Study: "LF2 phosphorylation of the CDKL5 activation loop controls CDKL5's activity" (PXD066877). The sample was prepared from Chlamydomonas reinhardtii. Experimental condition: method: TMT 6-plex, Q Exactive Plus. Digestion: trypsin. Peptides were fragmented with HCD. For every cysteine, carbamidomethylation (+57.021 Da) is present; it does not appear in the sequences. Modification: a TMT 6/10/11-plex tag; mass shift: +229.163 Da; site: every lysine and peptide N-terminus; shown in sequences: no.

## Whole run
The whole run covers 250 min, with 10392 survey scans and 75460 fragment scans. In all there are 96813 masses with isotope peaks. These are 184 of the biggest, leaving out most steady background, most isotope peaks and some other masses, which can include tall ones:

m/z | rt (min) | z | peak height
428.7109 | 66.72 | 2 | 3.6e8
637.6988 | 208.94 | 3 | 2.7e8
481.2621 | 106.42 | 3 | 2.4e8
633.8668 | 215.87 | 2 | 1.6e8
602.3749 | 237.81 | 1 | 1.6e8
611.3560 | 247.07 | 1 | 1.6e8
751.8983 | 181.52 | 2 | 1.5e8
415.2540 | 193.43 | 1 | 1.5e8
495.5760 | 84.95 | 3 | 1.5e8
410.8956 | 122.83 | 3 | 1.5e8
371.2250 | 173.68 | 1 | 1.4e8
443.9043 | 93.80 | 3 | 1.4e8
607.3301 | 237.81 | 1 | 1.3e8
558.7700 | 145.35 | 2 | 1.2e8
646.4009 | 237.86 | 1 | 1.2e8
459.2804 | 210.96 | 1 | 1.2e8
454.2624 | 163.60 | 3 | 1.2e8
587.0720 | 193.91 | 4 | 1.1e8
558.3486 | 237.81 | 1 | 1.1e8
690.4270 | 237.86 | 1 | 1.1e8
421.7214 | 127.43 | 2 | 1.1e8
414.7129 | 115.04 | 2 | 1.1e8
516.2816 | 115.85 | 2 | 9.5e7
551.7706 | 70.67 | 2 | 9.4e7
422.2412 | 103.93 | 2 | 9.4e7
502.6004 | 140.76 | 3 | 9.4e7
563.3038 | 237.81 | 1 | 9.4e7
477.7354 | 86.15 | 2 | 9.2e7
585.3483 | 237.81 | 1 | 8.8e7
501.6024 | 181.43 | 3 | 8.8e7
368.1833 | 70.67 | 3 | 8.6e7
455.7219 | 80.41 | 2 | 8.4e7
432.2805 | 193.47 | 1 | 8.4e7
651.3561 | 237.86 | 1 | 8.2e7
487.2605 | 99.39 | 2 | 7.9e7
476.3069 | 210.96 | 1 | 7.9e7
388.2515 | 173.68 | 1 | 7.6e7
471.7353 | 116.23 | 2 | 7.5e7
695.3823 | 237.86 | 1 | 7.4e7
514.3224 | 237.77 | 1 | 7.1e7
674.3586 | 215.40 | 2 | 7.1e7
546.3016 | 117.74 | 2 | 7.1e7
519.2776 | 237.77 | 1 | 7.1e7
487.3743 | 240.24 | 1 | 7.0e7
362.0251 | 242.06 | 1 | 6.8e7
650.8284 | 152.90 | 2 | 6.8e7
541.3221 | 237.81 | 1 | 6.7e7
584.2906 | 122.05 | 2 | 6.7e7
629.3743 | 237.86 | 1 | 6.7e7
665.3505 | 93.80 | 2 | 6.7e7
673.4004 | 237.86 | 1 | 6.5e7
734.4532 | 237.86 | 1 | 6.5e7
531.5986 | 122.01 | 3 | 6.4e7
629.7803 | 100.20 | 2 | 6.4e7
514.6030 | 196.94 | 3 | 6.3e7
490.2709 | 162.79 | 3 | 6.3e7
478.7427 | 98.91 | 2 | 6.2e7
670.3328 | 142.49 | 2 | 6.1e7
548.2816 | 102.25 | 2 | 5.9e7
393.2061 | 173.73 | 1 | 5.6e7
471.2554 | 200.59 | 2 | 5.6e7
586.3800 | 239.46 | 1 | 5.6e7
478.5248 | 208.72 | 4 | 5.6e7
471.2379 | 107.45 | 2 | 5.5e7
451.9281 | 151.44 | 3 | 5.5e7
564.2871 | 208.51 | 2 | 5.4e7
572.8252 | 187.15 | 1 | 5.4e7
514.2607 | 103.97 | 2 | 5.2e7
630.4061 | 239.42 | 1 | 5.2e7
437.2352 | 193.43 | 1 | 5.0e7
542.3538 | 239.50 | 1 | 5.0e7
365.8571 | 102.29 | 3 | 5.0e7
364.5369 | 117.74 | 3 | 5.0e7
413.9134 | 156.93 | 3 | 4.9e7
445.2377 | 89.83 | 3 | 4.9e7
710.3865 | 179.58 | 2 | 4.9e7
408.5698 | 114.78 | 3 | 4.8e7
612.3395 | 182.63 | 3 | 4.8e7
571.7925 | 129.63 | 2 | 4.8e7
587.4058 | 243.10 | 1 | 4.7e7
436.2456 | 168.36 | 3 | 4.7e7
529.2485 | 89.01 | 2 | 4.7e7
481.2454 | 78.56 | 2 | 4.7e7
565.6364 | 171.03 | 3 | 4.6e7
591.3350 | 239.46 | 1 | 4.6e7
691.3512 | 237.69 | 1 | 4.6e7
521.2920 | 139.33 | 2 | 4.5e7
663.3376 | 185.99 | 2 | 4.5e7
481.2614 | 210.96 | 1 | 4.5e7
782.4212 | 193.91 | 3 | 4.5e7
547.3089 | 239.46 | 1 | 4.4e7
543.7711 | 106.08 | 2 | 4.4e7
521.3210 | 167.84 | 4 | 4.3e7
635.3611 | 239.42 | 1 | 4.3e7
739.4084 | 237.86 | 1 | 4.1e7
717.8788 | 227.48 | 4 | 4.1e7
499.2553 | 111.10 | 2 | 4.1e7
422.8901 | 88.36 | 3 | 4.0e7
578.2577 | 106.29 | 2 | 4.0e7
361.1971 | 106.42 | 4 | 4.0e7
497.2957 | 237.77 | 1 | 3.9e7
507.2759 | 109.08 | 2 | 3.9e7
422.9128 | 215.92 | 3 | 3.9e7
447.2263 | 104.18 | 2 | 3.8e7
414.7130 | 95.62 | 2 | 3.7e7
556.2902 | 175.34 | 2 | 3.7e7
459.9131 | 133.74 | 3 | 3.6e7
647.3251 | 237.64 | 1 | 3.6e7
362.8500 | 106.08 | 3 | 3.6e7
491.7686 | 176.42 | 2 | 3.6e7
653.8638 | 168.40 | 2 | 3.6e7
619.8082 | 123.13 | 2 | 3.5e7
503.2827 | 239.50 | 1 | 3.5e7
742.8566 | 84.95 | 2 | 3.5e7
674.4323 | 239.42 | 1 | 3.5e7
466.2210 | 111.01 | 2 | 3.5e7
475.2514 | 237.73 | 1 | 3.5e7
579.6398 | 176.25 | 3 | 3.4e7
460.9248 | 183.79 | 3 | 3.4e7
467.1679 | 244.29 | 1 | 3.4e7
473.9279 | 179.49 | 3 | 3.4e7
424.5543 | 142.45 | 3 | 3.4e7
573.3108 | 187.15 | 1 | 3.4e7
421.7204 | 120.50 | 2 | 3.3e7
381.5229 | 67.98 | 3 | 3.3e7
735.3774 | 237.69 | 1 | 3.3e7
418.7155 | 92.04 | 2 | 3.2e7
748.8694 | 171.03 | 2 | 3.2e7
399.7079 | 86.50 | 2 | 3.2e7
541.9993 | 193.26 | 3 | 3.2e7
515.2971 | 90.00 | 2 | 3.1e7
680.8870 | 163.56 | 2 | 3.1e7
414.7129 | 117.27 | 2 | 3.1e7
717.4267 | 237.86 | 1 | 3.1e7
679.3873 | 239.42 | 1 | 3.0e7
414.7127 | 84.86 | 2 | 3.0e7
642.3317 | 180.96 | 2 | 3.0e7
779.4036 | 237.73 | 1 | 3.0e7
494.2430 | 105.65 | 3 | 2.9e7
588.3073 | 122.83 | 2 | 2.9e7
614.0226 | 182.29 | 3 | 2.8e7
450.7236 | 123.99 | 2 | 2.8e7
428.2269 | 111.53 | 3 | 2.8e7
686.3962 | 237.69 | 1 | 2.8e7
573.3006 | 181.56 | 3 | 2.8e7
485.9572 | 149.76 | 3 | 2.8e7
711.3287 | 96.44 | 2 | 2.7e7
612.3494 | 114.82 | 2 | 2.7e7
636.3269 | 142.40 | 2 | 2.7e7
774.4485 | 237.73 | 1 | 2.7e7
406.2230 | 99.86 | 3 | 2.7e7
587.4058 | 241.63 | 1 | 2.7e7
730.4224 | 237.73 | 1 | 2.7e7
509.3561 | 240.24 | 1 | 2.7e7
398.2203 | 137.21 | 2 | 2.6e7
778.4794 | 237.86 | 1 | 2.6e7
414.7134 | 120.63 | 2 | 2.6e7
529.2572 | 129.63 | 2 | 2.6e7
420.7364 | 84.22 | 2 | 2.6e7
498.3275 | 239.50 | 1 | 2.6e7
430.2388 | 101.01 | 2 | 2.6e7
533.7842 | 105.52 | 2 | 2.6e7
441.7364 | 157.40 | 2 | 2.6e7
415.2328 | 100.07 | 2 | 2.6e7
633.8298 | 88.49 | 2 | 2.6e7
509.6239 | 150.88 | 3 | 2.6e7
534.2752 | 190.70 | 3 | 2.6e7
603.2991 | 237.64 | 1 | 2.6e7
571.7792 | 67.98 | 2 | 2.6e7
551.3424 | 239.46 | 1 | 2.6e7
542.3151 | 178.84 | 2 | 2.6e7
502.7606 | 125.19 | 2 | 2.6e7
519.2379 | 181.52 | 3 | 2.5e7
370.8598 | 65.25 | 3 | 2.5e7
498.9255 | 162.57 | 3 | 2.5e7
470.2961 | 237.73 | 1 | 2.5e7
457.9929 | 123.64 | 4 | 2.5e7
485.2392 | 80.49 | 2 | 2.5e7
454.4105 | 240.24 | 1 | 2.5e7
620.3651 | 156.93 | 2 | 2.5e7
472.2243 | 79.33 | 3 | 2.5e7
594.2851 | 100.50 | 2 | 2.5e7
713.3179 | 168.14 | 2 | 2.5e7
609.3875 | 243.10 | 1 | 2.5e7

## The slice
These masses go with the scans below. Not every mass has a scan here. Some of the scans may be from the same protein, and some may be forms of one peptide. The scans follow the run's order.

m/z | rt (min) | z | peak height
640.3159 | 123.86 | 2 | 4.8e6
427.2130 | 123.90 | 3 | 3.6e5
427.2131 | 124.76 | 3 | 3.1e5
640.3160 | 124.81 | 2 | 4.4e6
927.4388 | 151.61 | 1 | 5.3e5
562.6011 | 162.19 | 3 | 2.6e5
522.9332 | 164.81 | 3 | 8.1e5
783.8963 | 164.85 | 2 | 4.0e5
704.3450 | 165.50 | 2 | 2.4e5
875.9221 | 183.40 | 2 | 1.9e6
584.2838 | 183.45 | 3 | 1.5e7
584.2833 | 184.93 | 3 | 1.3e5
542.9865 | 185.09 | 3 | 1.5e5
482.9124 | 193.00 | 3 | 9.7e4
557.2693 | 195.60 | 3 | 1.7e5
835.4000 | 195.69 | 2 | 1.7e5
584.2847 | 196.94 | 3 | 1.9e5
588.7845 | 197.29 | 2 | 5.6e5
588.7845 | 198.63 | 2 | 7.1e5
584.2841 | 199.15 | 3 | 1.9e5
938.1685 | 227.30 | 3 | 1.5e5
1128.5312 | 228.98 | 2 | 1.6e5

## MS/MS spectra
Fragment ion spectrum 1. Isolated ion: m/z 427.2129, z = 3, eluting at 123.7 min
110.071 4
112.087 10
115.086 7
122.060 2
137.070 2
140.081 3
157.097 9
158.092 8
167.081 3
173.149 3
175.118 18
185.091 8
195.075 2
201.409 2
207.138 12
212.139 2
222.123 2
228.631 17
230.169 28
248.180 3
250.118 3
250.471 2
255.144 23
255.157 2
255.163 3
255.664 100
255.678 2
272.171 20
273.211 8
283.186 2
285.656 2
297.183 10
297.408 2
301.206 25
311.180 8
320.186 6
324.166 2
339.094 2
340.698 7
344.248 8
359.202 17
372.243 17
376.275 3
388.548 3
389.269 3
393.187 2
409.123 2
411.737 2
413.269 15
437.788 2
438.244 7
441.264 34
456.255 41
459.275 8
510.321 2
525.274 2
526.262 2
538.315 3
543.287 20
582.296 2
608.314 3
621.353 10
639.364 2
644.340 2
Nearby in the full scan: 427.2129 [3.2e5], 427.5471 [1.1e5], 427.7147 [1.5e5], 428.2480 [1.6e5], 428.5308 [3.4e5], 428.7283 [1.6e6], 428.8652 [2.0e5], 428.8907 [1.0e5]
First choice: AAS(+79.97)PTSPSPR
Confidence: high, 85%
Also possible: AASPT(+79.97)SPSPR (very low, 10%)
The fragments leave the site open.
From: Uncharacterized protein (CHLRE_01g029800v5, A0A2K3E6P4)
Annotation (top candidate):
mz,ion
456.255,y4
441.264,b3-H3PO4
230.169,intact tag
301.206,b1
255.144,y2-NH3
543.287,y5
272.171,y2
175.118,y1
359.202,y3
228.631,y4^2+
372.243,b2
112.087,Imm-R-NH3
157.097,int SP-CO
185.091,int SP
344.248,a2
273.211,a1
158.092,y1-NH3
438.244,y4-H2O
167.081,int SP-H2O
538.315,b4-H3PO4
639.364,b5-H3PO4
526.262,y5-NH3
644.340,y6
525.274,y5-H2O

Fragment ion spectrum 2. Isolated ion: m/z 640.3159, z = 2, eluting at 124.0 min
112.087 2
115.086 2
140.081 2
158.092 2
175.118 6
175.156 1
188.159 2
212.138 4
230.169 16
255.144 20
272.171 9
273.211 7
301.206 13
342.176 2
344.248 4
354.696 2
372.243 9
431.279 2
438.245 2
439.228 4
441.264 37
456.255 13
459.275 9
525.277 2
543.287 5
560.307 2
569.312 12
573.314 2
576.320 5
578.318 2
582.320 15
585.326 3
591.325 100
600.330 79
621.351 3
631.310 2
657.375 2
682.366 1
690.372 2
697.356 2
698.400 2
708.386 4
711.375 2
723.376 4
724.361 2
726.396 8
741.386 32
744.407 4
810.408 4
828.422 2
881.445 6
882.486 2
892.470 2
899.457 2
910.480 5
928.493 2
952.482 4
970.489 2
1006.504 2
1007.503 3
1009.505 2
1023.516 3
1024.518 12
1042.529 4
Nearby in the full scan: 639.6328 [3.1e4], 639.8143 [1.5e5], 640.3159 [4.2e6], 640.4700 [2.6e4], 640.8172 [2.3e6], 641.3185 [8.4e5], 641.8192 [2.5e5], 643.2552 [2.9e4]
Same neutral mass as scan 1, in a different charge state and at about the same time. Recurring here: scan 1's b1, b2, y1, y2, y4 and y5.
First choice: AAS(+79.97)PTSPSPR
Confidence: very high, 98%
From: Uncharacterized protein (CHLRE_01g029800v5, A0A2K3E6P4)
Annotation:
mz,ion
591.325,p-H3PO4^2+
441.264,b3-H3PO4
741.386,y7
255.144,y2-NH3
230.169,intact tag
301.206,b1
456.255,y4
372.243,b2
272.171,y2
726.396,b6-H3PO4
273.211,a1
881.445,y9-H3PO4
175.118,y1
910.480,b8-H3PO4
543.287,y5
810.408,y8-H3PO4
344.248,a2
723.376,y7-H2O
439.228,y4-NH3
158.092,y1-NH3
631.310,p-H2O^2+
112.087,Imm-R-NH3
438.245,y4-H2O
724.361,y7-NH3
525.277,y5-H2O
342.176,y3-NH3

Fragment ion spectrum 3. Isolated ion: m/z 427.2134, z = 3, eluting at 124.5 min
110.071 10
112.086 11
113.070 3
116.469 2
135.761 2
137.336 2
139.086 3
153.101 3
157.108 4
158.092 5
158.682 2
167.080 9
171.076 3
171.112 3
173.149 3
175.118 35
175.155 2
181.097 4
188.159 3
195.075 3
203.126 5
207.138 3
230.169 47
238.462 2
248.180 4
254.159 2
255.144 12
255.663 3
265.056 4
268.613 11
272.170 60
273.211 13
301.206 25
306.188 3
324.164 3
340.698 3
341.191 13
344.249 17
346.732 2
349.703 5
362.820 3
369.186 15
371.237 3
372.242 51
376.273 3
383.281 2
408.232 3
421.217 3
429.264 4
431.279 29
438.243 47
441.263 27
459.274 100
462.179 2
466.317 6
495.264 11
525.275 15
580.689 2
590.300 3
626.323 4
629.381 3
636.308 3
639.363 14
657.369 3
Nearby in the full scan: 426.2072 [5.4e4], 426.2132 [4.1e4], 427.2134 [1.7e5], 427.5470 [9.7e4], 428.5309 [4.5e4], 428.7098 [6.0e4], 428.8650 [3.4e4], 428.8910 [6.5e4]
The same neutral mass as scan 2, in a different charge state. A modification may sit on another residue here, which would move the fragments between the two sites. The peaks in common include scan 2's b1, b2, y1 and y2.
First choice: AASPTSPS(+79.97)PR
Confidence: very high, 99%
From: Uncharacterized protein (CHLRE_01g029800v5, A0A2K3E6P4)
Annotation:
mz,ion
459.274,b3
272.170,y2
372.242,b2
438.243,y4-H3PO4
230.169,intact tag
175.118,y1
431.279,a3
441.263,b3-H2O
301.206,b1
344.249,a2
525.275,y5-H3PO4
639.363,b5-H2O
273.211,a1
341.191,y3-H3PO4
255.144,y2-NH3
112.086,Imm-R-NH3
268.613,y4^2+
158.092,y1-NH3
157.108,y1-H2O
626.323,y6-H3PO4
265.056,int PS(+79.97)
657.369,b5
629.381,a5
254.159,y2-H2O

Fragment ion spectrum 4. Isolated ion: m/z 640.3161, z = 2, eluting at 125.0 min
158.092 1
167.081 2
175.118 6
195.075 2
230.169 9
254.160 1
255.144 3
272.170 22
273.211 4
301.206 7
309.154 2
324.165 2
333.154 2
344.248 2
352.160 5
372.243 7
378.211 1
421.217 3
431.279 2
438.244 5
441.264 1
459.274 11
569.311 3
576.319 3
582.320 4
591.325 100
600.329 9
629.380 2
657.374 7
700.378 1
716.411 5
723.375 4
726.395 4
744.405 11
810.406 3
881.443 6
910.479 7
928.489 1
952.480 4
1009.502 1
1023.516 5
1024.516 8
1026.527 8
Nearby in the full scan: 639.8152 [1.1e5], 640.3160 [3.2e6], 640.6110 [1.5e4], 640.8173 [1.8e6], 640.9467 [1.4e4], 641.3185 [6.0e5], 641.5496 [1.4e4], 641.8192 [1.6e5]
The same precursor as scan 2. A modification may sit on another residue here, which would move the fragments between the two sites. Shared peaks include that scan's b1, b2, y1 and y2.
First choice: AASPTSPS(+79.97)PR
Confidence: very high, 99%
From: Uncharacterized protein (CHLRE_01g029800v5, A0A2K3E6P4)
Annotation:
mz,ion
591.325,p-H3PO4^2+
272.170,y2
459.274,b3
744.405,b6
230.169,intact tag
910.479,b8-H3PO4
372.243,b2
657.374,b5
301.206,b1
881.443,y9-H3PO4
175.118,y1
438.244,y4-H3PO4
716.411,a6
723.375,y7-H3PO4
726.395,b6-H2O
273.211,a1
810.406,y8-H3PO4
255.144,y2-NH3
629.380,a5
431.279,a3
344.248,a2
158.092,y1-NH3
441.264,b3-H2O
254.160,y2-H2O

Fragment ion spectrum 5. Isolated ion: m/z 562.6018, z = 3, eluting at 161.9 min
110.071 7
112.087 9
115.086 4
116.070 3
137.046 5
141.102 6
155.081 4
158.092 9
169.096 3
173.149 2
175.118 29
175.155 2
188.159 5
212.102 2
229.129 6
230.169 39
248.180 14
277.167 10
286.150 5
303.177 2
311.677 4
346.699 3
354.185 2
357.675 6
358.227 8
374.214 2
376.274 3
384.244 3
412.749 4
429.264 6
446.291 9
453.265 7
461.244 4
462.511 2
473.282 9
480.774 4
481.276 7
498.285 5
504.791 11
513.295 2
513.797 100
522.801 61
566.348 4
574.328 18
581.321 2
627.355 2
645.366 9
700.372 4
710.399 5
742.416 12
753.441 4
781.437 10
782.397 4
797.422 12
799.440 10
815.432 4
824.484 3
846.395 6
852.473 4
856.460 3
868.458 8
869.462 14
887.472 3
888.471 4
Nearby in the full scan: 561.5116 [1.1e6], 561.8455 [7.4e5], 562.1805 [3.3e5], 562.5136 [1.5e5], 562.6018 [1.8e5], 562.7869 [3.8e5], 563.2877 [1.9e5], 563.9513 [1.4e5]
First choice: QAS(+79.97)M(+15.99)SGGPATGLQR
Confidence: moderate, 70%
Also possible: QASM(+15.99)S(+79.97)GGPATGLQR (very low, 30%)
The fragments leave the site open.
From: Uncharacterized protein (CHLRE_01g029800v5, A0A2K3E6P4)
Annotation (top candidate):
mz,ion
230.169,intact tag
175.118,y1
574.328,y5
742.416,y7
799.440,y8
645.366,y6
473.282,y4
158.092,y1-NH3
112.087,Imm-R-NH3
358.227,b1
429.264,b2
846.395,b7-H3PO4
498.285,b3-H3PO4
286.150,y2-NH3
856.460,y9
212.102,int GGP
303.177,y2
627.355,y6-H2O

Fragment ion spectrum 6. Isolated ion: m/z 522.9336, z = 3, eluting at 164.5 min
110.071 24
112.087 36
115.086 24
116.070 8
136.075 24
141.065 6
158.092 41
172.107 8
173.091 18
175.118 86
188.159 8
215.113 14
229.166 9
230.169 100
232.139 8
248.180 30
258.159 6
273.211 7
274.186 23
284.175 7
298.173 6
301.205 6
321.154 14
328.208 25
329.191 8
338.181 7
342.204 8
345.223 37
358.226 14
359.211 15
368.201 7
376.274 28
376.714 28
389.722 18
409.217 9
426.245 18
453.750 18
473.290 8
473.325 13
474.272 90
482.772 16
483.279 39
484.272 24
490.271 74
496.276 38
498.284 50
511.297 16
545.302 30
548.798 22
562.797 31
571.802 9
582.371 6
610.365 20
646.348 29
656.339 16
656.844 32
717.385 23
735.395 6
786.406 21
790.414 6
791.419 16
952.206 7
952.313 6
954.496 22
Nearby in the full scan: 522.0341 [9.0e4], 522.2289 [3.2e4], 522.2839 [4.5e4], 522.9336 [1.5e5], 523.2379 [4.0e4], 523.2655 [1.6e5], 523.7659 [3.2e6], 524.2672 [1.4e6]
First choice: ERPAS(+79.97)ATAELGR
Confidence: very high, 99%
From: Uncharacterized protein (CHLRE_01g029800v5, A0A2K3E6P4)
Annotation:
mz,ion
230.169,intact tag
175.118,y1
490.271,p-H3PO4^3+
498.284,b2-NH3
158.092,y1-NH3
345.223,y3
112.087,Imm-R-NH3
562.797,b9-H3PO4^2+
545.302,y5
646.348,y6
376.714,b5-H3PO4^2+
717.385,y7
954.496,y10-H3PO4
786.406,y8-H3PO4
173.091,int AT
359.211,b1
215.113,y2-NH3
342.204,b4^2+
232.139,y2
298.173,b3-NH3^2+
258.159,b2^2+

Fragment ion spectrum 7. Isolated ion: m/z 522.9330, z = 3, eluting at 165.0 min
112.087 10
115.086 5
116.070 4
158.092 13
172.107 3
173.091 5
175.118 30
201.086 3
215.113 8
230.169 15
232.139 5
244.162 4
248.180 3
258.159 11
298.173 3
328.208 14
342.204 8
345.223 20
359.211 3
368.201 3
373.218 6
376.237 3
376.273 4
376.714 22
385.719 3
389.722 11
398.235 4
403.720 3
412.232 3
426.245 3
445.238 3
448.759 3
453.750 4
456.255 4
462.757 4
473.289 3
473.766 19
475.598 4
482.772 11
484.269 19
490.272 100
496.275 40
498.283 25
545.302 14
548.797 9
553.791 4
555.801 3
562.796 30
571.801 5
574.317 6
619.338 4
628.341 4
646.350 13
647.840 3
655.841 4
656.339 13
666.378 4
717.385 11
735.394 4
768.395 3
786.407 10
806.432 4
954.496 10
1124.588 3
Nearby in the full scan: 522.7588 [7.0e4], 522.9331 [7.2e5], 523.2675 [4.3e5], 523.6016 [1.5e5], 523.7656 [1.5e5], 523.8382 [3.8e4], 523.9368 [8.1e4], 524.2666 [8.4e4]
The same precursor as scan 6. The peaks in common include scan 6's b2^2+, b4^2+, y1, y2, y3, y5, y6 and y7.
First choice: ERPAS(+79.97)ATAELGR
Confidence: very high, 99%
From: Uncharacterized protein (CHLRE_01g029800v5, A0A2K3E6P4)
Annotation:
mz,ion
490.272,p-H3PO4^3+
175.118,y1
562.796,b9-H3PO4^2+
498.283,b2-NH3
376.714,b5-H3PO4^2+
345.223,y3
230.169,intact tag
545.302,y5
158.092,y1-NH3
646.350,y6
717.385,y7
258.159,b2^2+
954.496,y10-H3PO4
112.087,Imm-R-NH3
786.407,y8-H3PO4
342.204,b4^2+
215.113,y2-NH3
232.139,y2
173.091,int AT
666.378,b4-NH3
619.338,b10-H3PO4^2+
462.757,b7-H3PO4^2+
456.255,y4-H2O
628.341,y6-H2O
359.211,b1
555.801,y11-H3PO4^2+
201.086,int AE
412.232,b6-H3PO4^2+
298.173,b3-NH3^2+
1124.588,b9-H3PO4

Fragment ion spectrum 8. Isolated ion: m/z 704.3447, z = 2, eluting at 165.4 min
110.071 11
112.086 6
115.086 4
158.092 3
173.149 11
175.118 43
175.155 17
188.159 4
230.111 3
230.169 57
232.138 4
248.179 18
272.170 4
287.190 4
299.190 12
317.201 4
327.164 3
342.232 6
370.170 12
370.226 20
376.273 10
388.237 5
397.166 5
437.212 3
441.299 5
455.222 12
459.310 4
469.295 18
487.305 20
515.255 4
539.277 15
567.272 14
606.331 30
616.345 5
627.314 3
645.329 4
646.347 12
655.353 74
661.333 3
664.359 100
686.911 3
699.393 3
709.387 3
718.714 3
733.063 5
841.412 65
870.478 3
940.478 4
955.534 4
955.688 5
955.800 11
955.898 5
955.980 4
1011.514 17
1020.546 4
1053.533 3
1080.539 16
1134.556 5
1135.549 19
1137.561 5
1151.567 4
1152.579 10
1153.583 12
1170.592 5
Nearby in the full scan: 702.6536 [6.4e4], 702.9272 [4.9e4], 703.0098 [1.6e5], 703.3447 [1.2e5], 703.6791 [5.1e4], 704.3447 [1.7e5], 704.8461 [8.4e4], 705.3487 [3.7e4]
First choice: S(+79.97)AVPGATGAPDR
Confidence: high, 90%
From: Uncharacterized protein (CHLRE_01g029800v5, A0A2K3E6P4)
Annotation:
mz,ion
655.353,p-H3PO4^2+
841.412,y9
230.169,intact tag
175.118,y1
370.226,b2-H3PO4
469.295,b3-H3PO4
1011.514,y11
539.277,a3
567.272,b3
455.222,int PGATGA
370.170,y3-NH3
112.086,Imm-R-NH3
397.166,b1
515.255,y5
940.478,y10
327.164,int PGAT
230.111,int GAT
158.092,y1-NH3

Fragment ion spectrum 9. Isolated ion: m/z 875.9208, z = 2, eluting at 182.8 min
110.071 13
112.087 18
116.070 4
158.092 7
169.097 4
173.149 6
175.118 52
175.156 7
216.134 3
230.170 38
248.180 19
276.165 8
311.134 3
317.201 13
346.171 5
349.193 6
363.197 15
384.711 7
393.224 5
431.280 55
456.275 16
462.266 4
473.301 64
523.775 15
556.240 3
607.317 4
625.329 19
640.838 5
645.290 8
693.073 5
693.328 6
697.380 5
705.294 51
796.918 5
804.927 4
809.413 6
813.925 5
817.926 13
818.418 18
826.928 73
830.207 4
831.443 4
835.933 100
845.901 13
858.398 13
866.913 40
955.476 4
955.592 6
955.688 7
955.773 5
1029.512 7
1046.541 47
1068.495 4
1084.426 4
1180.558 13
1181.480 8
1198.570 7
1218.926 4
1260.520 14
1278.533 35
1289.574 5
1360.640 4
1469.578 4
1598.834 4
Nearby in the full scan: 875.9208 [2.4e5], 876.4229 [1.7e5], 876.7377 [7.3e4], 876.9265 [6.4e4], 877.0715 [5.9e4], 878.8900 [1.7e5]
First choice: SRPPYTDY(+79.97)VSTR
Confidence: very high, 99%
From: non-specific serine/threonine protein kinase (CHLRE_16g661100v5, A0A2K3CTL5)
Annotation:
mz,ion
826.928,p-H3PO4^2+
473.301,b2
175.118,y1
705.294,y5
1046.541,b7
866.913,p-H2O^2+
230.170,intact tag
1278.533,y10
112.087,Imm-R-NH3
456.275,b2-NH3
363.197,y3
523.775,b7^2+
1260.520,y10-H2O
317.201,b1
645.290,b8^2+
276.165,y2
1181.480,y9
1029.512,b7-NH3
158.092,y1-NH3
1289.574,b8
346.171,y3-NH3
1084.426,y8
462.266,y4

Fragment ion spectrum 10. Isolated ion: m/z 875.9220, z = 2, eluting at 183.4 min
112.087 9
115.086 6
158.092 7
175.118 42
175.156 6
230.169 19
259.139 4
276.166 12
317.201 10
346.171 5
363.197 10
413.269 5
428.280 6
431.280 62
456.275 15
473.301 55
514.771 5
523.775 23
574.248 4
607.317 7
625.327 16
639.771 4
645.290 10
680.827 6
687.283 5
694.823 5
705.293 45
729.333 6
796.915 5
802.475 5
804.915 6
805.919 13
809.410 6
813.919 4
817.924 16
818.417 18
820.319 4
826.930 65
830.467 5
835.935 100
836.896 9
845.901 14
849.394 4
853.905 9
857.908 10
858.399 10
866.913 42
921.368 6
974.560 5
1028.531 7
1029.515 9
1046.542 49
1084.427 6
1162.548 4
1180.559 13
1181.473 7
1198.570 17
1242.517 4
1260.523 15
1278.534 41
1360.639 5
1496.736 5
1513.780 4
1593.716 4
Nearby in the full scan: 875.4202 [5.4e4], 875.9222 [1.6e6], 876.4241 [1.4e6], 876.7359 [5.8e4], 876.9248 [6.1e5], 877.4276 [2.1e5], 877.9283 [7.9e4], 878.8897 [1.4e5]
Same precursor as scan 9. The peaks in common include that scan's b8^2+, y1, y2, y3, y5, y8, y9 and y10.
First choice: SRPPYTDY(+79.97)VSTR
Confidence: very high, 99%
From: non-specific serine/threonine protein kinase (CHLRE_16g661100v5, A0A2K3CTL5)
Annotation:
mz,ion
826.930,p-H3PO4^2+
473.301,b2
1046.542,b7
705.293,y5
175.118,y1
866.913,p-H2O^2+
1278.534,y10
523.775,b7^2+
230.169,intact tag
1260.523,y10-H2O
456.275,b2-NH3
276.166,y2
317.201,b1
645.290,b8^2+
363.197,y3
112.087,Imm-R-NH3
1029.515,b7-NH3
1028.531,b7-H2O
1181.473,y9
158.092,y1-NH3
729.333,b10-H2O^2+
1084.427,y8
921.368,y7
802.475,a5
514.771,b7-H2O^2+
830.467,b5
346.171,y3-NH3
694.823,b9^2+
687.283,y5-H2O
820.319,y6
574.248,int PPYTD
259.139,y2-NH3
639.771,y10^2+

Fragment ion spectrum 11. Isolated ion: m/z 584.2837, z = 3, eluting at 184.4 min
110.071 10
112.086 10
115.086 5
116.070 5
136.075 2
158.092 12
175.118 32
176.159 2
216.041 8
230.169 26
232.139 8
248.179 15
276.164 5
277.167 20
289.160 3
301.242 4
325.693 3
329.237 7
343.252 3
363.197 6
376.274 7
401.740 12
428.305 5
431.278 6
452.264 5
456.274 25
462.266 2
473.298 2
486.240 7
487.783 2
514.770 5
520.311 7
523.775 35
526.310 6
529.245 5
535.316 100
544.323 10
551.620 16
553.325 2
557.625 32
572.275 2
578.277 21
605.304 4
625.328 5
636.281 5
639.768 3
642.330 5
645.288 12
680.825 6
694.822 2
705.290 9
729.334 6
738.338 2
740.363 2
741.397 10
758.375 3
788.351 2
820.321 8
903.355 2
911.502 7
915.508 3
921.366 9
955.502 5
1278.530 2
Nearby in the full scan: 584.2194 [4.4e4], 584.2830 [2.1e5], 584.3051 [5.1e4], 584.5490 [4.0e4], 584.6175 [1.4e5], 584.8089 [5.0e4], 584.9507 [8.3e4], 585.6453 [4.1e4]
Same neutral mass as scan 10, in a different charge state. The peaks in common include that scan's y1, y2, y3, y5, y6, y7, y10 and y10^2+.
First choice: SRPPYTDY(+79.97)VSTR
Confidence: very high, 99%
From: non-specific serine/threonine protein kinase (CHLRE_16g661100v5, A0A2K3CTL5)
Annotation:
mz,ion
523.775,b7^2+
175.118,y1
230.169,intact tag
456.274,b2-NH3
578.277,p-H2O^3+
277.167,b3-NH3^2+
551.620,p-H3PO4^3+
645.288,b8^2+
158.092,y1-NH3
112.086,Imm-R-NH3
921.366,y7
705.290,y5
216.041,Imm-Y(ph)
820.321,y6
729.334,b10-H2O^2+
363.197,y3
514.770,b7-H2O^2+
636.281,b8-H2O^2+
276.164,y2
325.693,b4-NH3^2+
639.768,y10^2+
903.355,y7-H2O
462.266,y4
1278.530,y10
473.298,b2
136.075,Imm-Y
553.325,b3-NH3
694.822,b9^2+
738.338,b10^2+

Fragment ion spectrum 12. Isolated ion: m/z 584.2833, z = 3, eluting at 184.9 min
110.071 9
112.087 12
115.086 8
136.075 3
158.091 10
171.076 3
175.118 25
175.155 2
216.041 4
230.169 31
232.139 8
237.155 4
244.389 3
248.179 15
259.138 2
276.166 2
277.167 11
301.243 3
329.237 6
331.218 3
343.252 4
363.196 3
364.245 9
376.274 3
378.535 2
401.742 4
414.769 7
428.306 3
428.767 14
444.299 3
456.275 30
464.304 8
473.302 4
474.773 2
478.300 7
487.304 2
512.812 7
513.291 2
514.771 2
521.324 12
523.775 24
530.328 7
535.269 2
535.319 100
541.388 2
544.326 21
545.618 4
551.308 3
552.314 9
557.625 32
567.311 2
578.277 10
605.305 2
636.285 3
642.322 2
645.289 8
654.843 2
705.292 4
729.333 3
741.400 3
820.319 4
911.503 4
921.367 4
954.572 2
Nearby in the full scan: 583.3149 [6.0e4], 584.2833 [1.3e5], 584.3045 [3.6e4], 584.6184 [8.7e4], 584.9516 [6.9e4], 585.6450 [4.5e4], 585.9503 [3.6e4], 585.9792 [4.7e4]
Same neutral mass as scan 9, in a different charge state, but 2 min later. Recurring here: scan 9's b2, b7^2+, b8^2+, y1, y2, y3 and y5.
First choice: SRPPYTDY(+79.97)VSTR
Confidence: very high, 99%
From: non-specific serine/threonine protein kinase (CHLRE_16g661100v5, A0A2K3CTL5)
Annotation:
mz,ion
230.169,intact tag
456.275,b2-NH3
175.118,y1
523.775,b7^2+
112.087,Imm-R-NH3
277.167,b3-NH3^2+
578.277,p-H2O^3+
158.091,y1-NH3
645.289,b8^2+
921.367,y7
237.155,b2^2+
216.041,Imm-Y(ph)
820.319,y6
705.292,y5
473.302,b2
729.333,b10-H2O^2+
363.196,y3
636.285,b8-H2O^2+
136.075,Imm-Y
259.138,y2-NH3
276.166,y2
514.771,b7-H2O^2+

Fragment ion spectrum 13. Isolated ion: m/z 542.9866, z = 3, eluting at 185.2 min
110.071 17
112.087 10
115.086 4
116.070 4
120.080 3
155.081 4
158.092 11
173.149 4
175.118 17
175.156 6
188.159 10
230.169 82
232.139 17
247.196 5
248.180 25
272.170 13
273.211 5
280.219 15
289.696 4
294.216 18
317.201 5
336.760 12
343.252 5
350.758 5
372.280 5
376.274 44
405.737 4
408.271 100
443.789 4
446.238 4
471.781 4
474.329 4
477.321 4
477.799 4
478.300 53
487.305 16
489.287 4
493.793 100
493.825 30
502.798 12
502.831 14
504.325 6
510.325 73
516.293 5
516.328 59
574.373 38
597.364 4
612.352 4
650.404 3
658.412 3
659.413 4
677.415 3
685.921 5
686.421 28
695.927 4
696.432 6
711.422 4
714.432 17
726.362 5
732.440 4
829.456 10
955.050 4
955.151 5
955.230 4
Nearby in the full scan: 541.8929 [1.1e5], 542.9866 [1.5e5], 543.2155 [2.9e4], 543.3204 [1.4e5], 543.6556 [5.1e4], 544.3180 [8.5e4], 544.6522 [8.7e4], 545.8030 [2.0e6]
First choice: KIDAS(+79.97)PTK
Confidence: high, 95%
From: SAM domain-containing protein (CHLRE_16g687966v5, A0A2K3CW66)
Annotation:
mz,ion
408.271,b3^2+
230.169,intact tag
510.325,p-H3PO4^3+
478.300,b5-H3PO4^2+
376.274,y1
574.373,y3
294.216,b1^2+
714.432,y5-H3PO4
829.456,y6-H3PO4
350.758,b2^2+
477.321,y2
443.789,b4^2+

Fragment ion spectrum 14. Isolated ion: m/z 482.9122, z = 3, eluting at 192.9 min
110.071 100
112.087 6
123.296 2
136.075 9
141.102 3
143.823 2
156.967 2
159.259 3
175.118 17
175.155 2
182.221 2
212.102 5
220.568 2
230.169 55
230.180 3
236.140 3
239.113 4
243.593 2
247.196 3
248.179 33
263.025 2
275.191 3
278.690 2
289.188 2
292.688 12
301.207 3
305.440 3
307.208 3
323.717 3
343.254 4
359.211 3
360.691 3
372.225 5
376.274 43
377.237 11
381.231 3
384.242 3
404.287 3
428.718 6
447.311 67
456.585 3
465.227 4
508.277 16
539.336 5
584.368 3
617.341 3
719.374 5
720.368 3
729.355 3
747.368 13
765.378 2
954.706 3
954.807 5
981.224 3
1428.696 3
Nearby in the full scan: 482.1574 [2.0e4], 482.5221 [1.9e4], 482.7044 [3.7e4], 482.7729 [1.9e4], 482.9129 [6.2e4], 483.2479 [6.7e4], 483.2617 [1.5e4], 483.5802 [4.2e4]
First choice: FMSS(+79.97)THAK
Confidence: moderate, 65%
Also possible: FMS(+79.97)STHAK (very low, 25%); FMSST(+79.97)HAK (very low, 5%)
The fragments leave the site open.
From: Uncharacterized protein (CHLRE_03g171800v5, A8IEJ6)
Annotation (top candidate):
mz,ion
110.071,Imm-H
447.311,y2
230.169,intact tag
376.274,y1
508.277,b2
292.688,y3^2+
377.237,b1
239.113,int TH
584.368,y3
765.378,b5-H3PO4

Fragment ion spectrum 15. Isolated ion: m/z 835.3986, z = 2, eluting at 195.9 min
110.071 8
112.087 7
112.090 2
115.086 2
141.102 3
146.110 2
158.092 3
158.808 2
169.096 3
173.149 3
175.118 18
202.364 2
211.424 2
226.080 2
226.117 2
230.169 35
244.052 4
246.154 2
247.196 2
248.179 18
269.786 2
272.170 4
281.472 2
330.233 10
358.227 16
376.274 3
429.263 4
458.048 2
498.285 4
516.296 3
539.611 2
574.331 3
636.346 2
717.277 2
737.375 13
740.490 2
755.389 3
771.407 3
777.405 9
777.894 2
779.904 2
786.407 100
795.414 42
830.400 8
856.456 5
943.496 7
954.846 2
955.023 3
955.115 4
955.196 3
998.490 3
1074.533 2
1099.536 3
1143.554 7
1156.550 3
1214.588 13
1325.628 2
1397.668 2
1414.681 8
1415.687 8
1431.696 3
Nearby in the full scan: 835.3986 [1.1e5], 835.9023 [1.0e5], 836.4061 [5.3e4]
First choice: QAS(+79.97)MSGGPATGLQR
Confidence: high, 95%
From: Uncharacterized protein (CHLRE_01g029800v5, A0A2K3E6P4)
Annotation:
mz,ion
786.407,p-H3PO4^2+
230.169,intact tag
175.118,y1
358.227,b1
1214.588,y13-H3PO4
330.233,a1
830.400,b7-H3PO4
1143.554,y12-H3PO4
943.496,y10
112.087,Imm-R-NH3
856.456,y9
498.285,b3-H3PO4
429.263,b2
1156.550,b11-H3PO4
1099.536,b10-H3PO4
998.490,b9-H3PO4
169.096,int PA
574.331,y5
158.092,y1-NH3
141.102,int PA-CO
226.117,int GPA
1074.533,y11

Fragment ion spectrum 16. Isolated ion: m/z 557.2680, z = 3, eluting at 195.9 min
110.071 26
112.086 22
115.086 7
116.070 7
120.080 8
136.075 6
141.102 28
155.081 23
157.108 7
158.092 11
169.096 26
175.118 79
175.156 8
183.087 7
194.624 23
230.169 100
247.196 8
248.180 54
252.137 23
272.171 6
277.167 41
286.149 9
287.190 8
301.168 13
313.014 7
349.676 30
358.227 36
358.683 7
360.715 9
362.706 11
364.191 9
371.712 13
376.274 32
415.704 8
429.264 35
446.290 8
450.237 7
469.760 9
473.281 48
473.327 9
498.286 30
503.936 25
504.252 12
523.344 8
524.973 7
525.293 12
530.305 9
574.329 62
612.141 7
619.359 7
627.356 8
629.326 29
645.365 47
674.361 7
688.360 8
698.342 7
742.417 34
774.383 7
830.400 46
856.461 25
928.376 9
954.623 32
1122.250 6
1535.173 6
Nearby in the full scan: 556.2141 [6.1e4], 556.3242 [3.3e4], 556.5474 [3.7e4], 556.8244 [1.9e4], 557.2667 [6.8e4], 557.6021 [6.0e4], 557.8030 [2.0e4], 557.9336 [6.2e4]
The same neutral mass as scan 15, at another charge and at about the same time. Recurring here: scan 15's b1, b2, y1, y5 and y9.
First choice: QAS(+79.97)MSGGPATGLQR
Confidence: high, 85%
Also possible: QASMS(+79.97)GGPATGLQR (very low, 15%)
The fragments leave the site open.
From: Uncharacterized protein (CHLRE_01g029800v5, A0A2K3E6P4)
Annotation (top candidate):
mz,ion
230.169,intact tag
175.118,y1
574.329,y5
473.281,y4
645.365,y6
830.400,b7-H3PO4
358.227,b1
429.264,b2
742.417,y7
498.286,b3-H3PO4
629.326,b4-H3PO4
141.102,int PA-CO
169.096,int PA
856.461,y9
155.081,int GP
112.086,Imm-R-NH3
371.712,y7^2+
158.092,y1-NH3
362.706,y7-H2O^2+
286.149,y2-NH3
928.376,b7
627.356,y6-H2O
157.108,y1-H2O

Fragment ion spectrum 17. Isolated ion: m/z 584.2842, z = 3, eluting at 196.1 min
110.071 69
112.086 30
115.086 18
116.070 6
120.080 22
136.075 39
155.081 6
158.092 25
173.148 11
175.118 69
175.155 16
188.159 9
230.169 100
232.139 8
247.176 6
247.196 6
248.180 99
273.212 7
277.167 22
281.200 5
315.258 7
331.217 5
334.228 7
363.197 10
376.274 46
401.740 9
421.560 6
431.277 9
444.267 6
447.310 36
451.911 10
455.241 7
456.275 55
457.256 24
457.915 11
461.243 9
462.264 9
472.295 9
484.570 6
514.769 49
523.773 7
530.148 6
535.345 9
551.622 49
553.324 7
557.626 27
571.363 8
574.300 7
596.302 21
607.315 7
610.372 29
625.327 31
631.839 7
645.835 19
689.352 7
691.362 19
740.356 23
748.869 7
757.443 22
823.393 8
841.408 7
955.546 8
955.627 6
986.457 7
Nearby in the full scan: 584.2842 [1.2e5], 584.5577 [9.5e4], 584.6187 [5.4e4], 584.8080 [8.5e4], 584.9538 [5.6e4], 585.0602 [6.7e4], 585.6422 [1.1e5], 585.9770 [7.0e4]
The same precursor as scan 11, but 12 min later. A modification may sit on another residue here, which would move the fragments between the two sites. Shared peaks include scan 11's y1, y3 and y4.
First choice: SRPPYT(+79.97)DYVSTR
Confidence: very high, 99%
From: non-specific serine/threonine protein kinase (CHLRE_16g661100v5, A0A2K3CTL5)
Annotation:
mz,ion
230.169,intact tag
175.118,y1
456.275,b2-NH3
551.622,p-H3PO4^3+
514.769,b7-H3PO4^2+
136.075,Imm-Y
625.327,y5
112.086,Imm-R-NH3
158.092,y1-NH3
457.256,b6-H3PO4^2+
740.356,y6
277.167,b3-NH3^2+
596.302,b8-H3PO4^2+
645.835,b9-H3PO4^2+
363.197,y3
462.264,y4
823.393,y7-H3PO4
689.352,b10-H3PO4^2+
607.315,y5-H2O
553.324,b3-NH3
986.457,y8-H3PO4

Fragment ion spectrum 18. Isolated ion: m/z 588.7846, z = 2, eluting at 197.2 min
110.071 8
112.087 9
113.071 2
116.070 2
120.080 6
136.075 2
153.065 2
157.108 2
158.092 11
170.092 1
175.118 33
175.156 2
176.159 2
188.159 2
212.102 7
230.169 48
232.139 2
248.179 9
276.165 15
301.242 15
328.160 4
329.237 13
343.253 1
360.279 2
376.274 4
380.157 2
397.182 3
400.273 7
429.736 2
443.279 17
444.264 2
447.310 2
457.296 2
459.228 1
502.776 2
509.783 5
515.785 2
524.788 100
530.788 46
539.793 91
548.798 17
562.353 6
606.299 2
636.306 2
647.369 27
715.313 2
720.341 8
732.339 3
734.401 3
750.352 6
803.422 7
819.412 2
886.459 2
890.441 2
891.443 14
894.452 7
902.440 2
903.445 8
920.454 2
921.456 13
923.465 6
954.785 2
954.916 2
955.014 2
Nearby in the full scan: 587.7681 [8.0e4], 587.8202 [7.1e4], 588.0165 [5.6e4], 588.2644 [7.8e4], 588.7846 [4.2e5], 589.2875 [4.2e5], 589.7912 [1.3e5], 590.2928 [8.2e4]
First choice: VNFGSS(+79.97)TR
Confidence: high, 95%
From: Uncharacterized protein (CHLRE_03g171800v5, A8IEJ6)
Annotation:
mz,ion
539.793,p-H3PO4^2+
230.169,intact tag
175.118,y1
647.369,b4
443.279,b2
276.165,y2
301.242,a1
329.237,b1
158.092,y1-NH3
112.087,Imm-R-NH3
803.422,b6-H3PO4
120.080,Imm-F
750.352,y7-H3PO4
562.353,a3
734.401,b5
636.306,y6-H3PO4
157.108,y1-H2O

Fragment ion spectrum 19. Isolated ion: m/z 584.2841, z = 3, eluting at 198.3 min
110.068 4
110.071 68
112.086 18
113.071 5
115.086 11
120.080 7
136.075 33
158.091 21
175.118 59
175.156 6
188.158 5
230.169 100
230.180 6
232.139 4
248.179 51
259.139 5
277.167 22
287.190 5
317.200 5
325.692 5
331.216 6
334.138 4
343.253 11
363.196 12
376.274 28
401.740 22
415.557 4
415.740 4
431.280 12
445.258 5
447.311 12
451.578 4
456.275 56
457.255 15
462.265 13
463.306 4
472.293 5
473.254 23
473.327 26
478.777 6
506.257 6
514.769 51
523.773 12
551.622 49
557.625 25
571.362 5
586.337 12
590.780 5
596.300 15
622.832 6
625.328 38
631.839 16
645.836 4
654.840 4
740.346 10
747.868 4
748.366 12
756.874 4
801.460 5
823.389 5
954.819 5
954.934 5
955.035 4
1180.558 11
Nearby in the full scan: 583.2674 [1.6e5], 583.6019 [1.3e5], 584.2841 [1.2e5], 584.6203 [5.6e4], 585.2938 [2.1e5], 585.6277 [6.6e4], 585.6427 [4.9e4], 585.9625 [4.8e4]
The same precursor as scan 17, but 2 min later. Recurring here: scan 17's y1, y3, y4, y5 and y6.
First choice: SRPPYT(+79.97)DYVSTR
Confidence: very high, 99%
From: non-specific serine/threonine protein kinase (CHLRE_16g661100v5, A0A2K3CTL5)
Annotation:
mz,ion
230.169,intact tag
175.118,y1
456.275,b2-NH3
514.769,b7-H3PO4^2+
551.622,p-H3PO4^3+
625.328,y5
136.075,Imm-Y
277.167,b3-NH3^2+
158.091,y1-NH3
112.086,Imm-R-NH3
596.300,b8-H3PO4^2+
457.255,b6-H3PO4^2+
462.265,y4
363.196,y3
1180.558,y10-H3PO4
740.346,y6
823.389,y7-H3PO4
590.780,y10-H3PO4^2+
317.200,b1
259.139,y2-NH3
325.692,b4-NH3^2+
645.836,b9-H3PO4^2+
415.740,b5^2+

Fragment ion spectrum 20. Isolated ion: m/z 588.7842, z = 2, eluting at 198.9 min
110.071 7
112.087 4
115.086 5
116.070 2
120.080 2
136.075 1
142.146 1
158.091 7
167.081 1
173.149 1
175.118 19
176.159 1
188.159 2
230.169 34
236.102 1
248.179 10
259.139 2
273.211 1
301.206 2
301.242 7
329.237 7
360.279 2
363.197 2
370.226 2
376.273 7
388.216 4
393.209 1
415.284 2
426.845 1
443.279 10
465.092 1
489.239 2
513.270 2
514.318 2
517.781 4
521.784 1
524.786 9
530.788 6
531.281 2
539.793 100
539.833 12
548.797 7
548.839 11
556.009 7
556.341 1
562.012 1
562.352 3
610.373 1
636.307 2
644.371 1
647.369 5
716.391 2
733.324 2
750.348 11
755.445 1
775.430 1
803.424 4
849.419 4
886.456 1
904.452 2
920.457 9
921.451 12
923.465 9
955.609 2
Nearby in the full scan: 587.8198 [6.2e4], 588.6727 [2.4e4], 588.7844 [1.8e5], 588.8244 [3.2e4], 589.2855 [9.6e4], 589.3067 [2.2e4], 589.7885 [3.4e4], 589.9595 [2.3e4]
Same precursor as scan 18, but 2 min later. A modification may sit on another residue here, which would move the fragments between the two sites. Recurring here: that scan's b1, b2, b4 and y1.
First choice: VNFGS(+79.97)STR
Confidence: high, 95%
From: Uncharacterized protein (CHLRE_03g171800v5, A8IEJ6)
Annotation:
mz,ion
539.793,p-H3PO4^2+
230.169,intact tag
175.118,y1
750.348,y7-H3PO4
443.279,b2
301.242,a1
158.091,y1-NH3
329.237,b1
647.369,b4
112.087,Imm-R-NH3
803.424,b6-H3PO4
562.352,a3
716.391,b5-H3PO4
489.239,y5-H3PO4
636.307,y6-H3PO4
259.139,y2-NH3
120.080,Imm-F
363.197,y3
415.284,a2

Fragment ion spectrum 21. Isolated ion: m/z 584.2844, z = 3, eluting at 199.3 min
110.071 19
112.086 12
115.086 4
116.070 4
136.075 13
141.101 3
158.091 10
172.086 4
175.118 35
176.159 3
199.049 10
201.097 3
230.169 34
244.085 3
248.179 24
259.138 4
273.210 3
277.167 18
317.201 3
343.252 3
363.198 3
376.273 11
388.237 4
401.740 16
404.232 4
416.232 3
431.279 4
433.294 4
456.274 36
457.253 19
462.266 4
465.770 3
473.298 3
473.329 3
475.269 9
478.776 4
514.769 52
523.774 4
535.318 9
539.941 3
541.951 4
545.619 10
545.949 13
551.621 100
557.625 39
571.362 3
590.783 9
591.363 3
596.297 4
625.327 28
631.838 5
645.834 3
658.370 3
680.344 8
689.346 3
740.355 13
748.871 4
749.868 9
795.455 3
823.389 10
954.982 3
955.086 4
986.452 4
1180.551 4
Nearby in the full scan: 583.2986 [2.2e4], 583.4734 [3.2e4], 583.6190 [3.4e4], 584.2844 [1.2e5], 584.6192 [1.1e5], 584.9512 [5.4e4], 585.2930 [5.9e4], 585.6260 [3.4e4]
The same precursor as scan 17, but 3 min later. Recurring here: that scan's y1, y3, y4, y5 and y6.
First choice: SRPPYT(+79.97)DYVSTR
Confidence: very high, 99%
From: non-specific serine/threonine protein kinase (CHLRE_16g661100v5, A0A2K3CTL5)
Annotation:
mz,ion
551.621,p-H3PO4^3+
514.769,b7-H3PO4^2+
456.274,b2-NH3
175.118,y1
230.169,intact tag
625.327,y5
457.253,b6-H3PO4^2+
277.167,b3-NH3^2+
136.075,Imm-Y
740.355,y6
112.086,Imm-R-NH3
158.091,y1-NH3
823.389,y7-H3PO4
590.783,y10-H3PO4^2+
1180.551,y10-H3PO4
462.266,y4
259.138,y2-NH3
986.452,y8-H3PO4
596.297,b8-H3PO4^2+
689.346,b10-H3PO4^2+
317.201,b1
473.298,b2
645.834,b9-H3PO4^2+
363.198,y3

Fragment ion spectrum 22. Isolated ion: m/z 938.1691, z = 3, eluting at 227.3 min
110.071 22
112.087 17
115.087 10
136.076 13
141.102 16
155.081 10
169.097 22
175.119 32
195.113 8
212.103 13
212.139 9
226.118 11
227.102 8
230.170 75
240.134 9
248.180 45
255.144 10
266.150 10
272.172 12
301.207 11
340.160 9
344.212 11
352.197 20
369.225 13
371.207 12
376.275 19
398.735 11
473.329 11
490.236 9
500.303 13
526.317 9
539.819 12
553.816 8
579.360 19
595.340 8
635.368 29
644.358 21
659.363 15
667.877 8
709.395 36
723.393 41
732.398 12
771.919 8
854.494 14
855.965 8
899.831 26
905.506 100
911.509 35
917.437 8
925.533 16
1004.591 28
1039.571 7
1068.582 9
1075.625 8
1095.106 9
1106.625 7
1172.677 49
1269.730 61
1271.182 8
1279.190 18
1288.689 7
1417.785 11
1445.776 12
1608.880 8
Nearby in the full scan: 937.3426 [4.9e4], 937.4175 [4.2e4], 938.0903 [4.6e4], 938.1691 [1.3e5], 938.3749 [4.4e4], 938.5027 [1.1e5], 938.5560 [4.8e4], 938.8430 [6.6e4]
First choice: NLS(+79.97)NRPGGVPNQPPAPSLQPLPPR
Confidence: very high, 99%
From: non-specific serine/threonine protein kinase (CHLRE_16g661100v5, A0A2K3CTL5)
Annotation:
mz,ion
905.506,p-H3PO4^3+
230.170,intact tag
1269.730,y12
1172.677,y11
723.393,b12-H3PO4^2+
911.509,y18^2+
175.119,y1
635.368,y12^2+
1004.591,y9
169.097,int PA
352.197,y3-NH3
579.360,y5
112.087,Imm-R-NH3
141.102,int PA-CO
659.363,b11-H3PO4^2+
212.103,int PN
369.225,y3
272.172,y2
1445.776,b12-H3PO4
226.118,int QP
398.735,b5-H3PO4^2+
344.212,b1
266.150,int PPA
155.081,int PG
255.144,y2-NH3
526.317,b3-H3PO4
340.160,int PNQ
1095.106,y21^2+
1068.582,b19-H3PO4^2+
855.965,b15-H3PO4^2+
195.113,int PP
553.816,b9-H3PO4^2+
1075.625,y10
1608.880,y15
771.919,b13-H3PO4^2+
1106.625,b9-H3PO4

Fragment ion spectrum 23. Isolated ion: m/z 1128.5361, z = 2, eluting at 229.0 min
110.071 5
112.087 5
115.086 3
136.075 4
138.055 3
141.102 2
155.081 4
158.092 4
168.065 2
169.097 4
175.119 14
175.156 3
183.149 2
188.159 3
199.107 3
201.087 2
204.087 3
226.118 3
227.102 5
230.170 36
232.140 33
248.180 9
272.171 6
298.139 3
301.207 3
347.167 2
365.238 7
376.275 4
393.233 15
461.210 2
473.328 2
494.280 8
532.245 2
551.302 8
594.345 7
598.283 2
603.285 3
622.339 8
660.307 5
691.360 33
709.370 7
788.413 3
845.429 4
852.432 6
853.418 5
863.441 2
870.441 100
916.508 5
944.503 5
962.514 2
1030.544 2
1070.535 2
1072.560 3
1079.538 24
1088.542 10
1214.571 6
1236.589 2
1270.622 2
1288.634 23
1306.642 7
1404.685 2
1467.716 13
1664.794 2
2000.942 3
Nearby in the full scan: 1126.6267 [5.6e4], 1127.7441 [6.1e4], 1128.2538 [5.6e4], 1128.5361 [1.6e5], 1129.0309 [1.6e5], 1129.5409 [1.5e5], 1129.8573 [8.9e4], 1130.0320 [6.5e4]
First choice: YTGAS(+79.97)PGVGATDPLGAANDGR
Confidence: high, 90%
From: non-specific serine/threonine protein kinase (CHLRE_16g661100v5, A0A2K3CTL5)
Annotation:
mz,ion
870.441,y9
230.170,intact tag
691.360,b5-H3PO4
232.140,y2
1079.538,p-H3PO4^2+
1288.634,b12-H3PO4
393.233,b1
175.119,y1
1467.716,y16
551.302,b3
622.339,b4
494.280,b2
365.238,a1
594.345,a4
852.432,y9-H2O
1214.571,y13
660.307,y7
853.418,y9-NH3
944.503,b8-H3PO4
112.087,Imm-R-NH3
158.092,y1-NH3
845.429,b7-H3PO4
155.081,int PG
136.075,Imm-Y
603.285,y6
1072.560,b10-H3PO4
788.413,b6-H3PO4
532.245,y5
347.167,y3
1664.794,y19-H3PO4
461.210,y4

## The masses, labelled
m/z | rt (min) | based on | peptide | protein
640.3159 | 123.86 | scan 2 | AAS(+79.97)PTSPSPR | Uncharacterized protein (A0A2K3E6P4)
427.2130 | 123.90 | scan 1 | AAS(+79.97)PTSPSPR (site uncertain) | Uncharacterized protein (A0A2K3E6P4)
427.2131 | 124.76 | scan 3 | AASPTSPS(+79.97)PR | Uncharacterized protein (A0A2K3E6P4)
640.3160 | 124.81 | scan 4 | AASPTSPS(+79.97)PR | Uncharacterized protein (A0A2K3E6P4)
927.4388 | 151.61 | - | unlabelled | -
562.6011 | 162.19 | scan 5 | QAS(+79.97)M(+15.99)SGGPATGLQR (site uncertain) | Uncharacterized protein (A0A2K3E6P4)
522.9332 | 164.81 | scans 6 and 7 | ERPAS(+79.97)ATAELGR | Uncharacterized protein (A0A2K3E6P4)
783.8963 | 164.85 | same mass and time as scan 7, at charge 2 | ERPAS(+79.97)ATAELGR | Uncharacterized protein (A0A2K3E6P4)
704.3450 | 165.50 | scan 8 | S(+79.97)AVPGATGAPDR | Uncharacterized protein (A0A2K3E6P4)
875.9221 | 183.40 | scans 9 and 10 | SRPPYTDY(+79.97)VSTR | non-specific serine/threonine protein kinase (A0A2K3CTL5)
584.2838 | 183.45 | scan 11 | SRPPYTDY(+79.97)VSTR | non-specific serine/threonine protein kinase (A0A2K3CTL5)
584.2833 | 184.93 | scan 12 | SRPPYTDY(+79.97)VSTR | non-specific serine/threonine protein kinase (A0A2K3CTL5)
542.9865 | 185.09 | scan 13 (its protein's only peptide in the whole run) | KIDAS(+79.97)PTK | SAM domain-containing protein (A0A2K3CW66) (rests on one peptide)
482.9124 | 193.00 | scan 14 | FMSS(+79.97)THAK (site uncertain) | Uncharacterized protein (A8IEJ6)
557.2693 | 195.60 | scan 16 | QAS(+79.97)MSGGPATGLQR (site uncertain) | Uncharacterized protein (A0A2K3E6P4)
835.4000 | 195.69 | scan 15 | QAS(+79.97)MSGGPATGLQR | Uncharacterized protein (A0A2K3E6P4)
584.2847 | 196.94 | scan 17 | SRPPYT(+79.97)DYVSTR | non-specific serine/threonine protein kinase (A0A2K3CTL5)
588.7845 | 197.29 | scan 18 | VNFGSS(+79.97)TR | Uncharacterized protein (A8IEJ6)
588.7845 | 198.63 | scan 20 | VNFGS(+79.97)STR | Uncharacterized protein (A8IEJ6)
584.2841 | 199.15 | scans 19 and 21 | SRPPYT(+79.97)DYVSTR | non-specific serine/threonine protein kinase (A0A2K3CTL5)
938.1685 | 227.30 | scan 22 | NLS(+79.97)NRPGGVPNQPPAPSLQPLPPR | non-specific serine/threonine protein kinase (A0A2K3CTL5)
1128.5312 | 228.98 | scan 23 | YTGAS(+79.97)PGVGATDPLGAANDGR | non-specific serine/threonine protein kinase (A0A2K3CTL5)

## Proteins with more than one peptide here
- Scans 1, 2, 3, 4, 5, 6, 7, 8, 15 and 16: 4 peptides of Uncharacterized protein (CHLRE_01g029800v5, A0A2K3E6P4). These scans cover residues 266-277, 282-295, 542-551 and 718-729 of its 963 residues.
- Scans 9, 10, 11, 12, 17, 19, 21, 22 and 23: 3 peptides of non-specific serine/threonine protein kinase (CHLRE_16g661100v5, A0A2K3CTL5). These scans cover residues 151-162, 412-435 and 488-508 of its 585 residues.
- Scans 14, 18 and 20: 2 peptides of Uncharacterized protein (CHLRE_03g171800v5, A8IEJ6). These scans cover residues 136-143 and 247-254 of its 313 residues.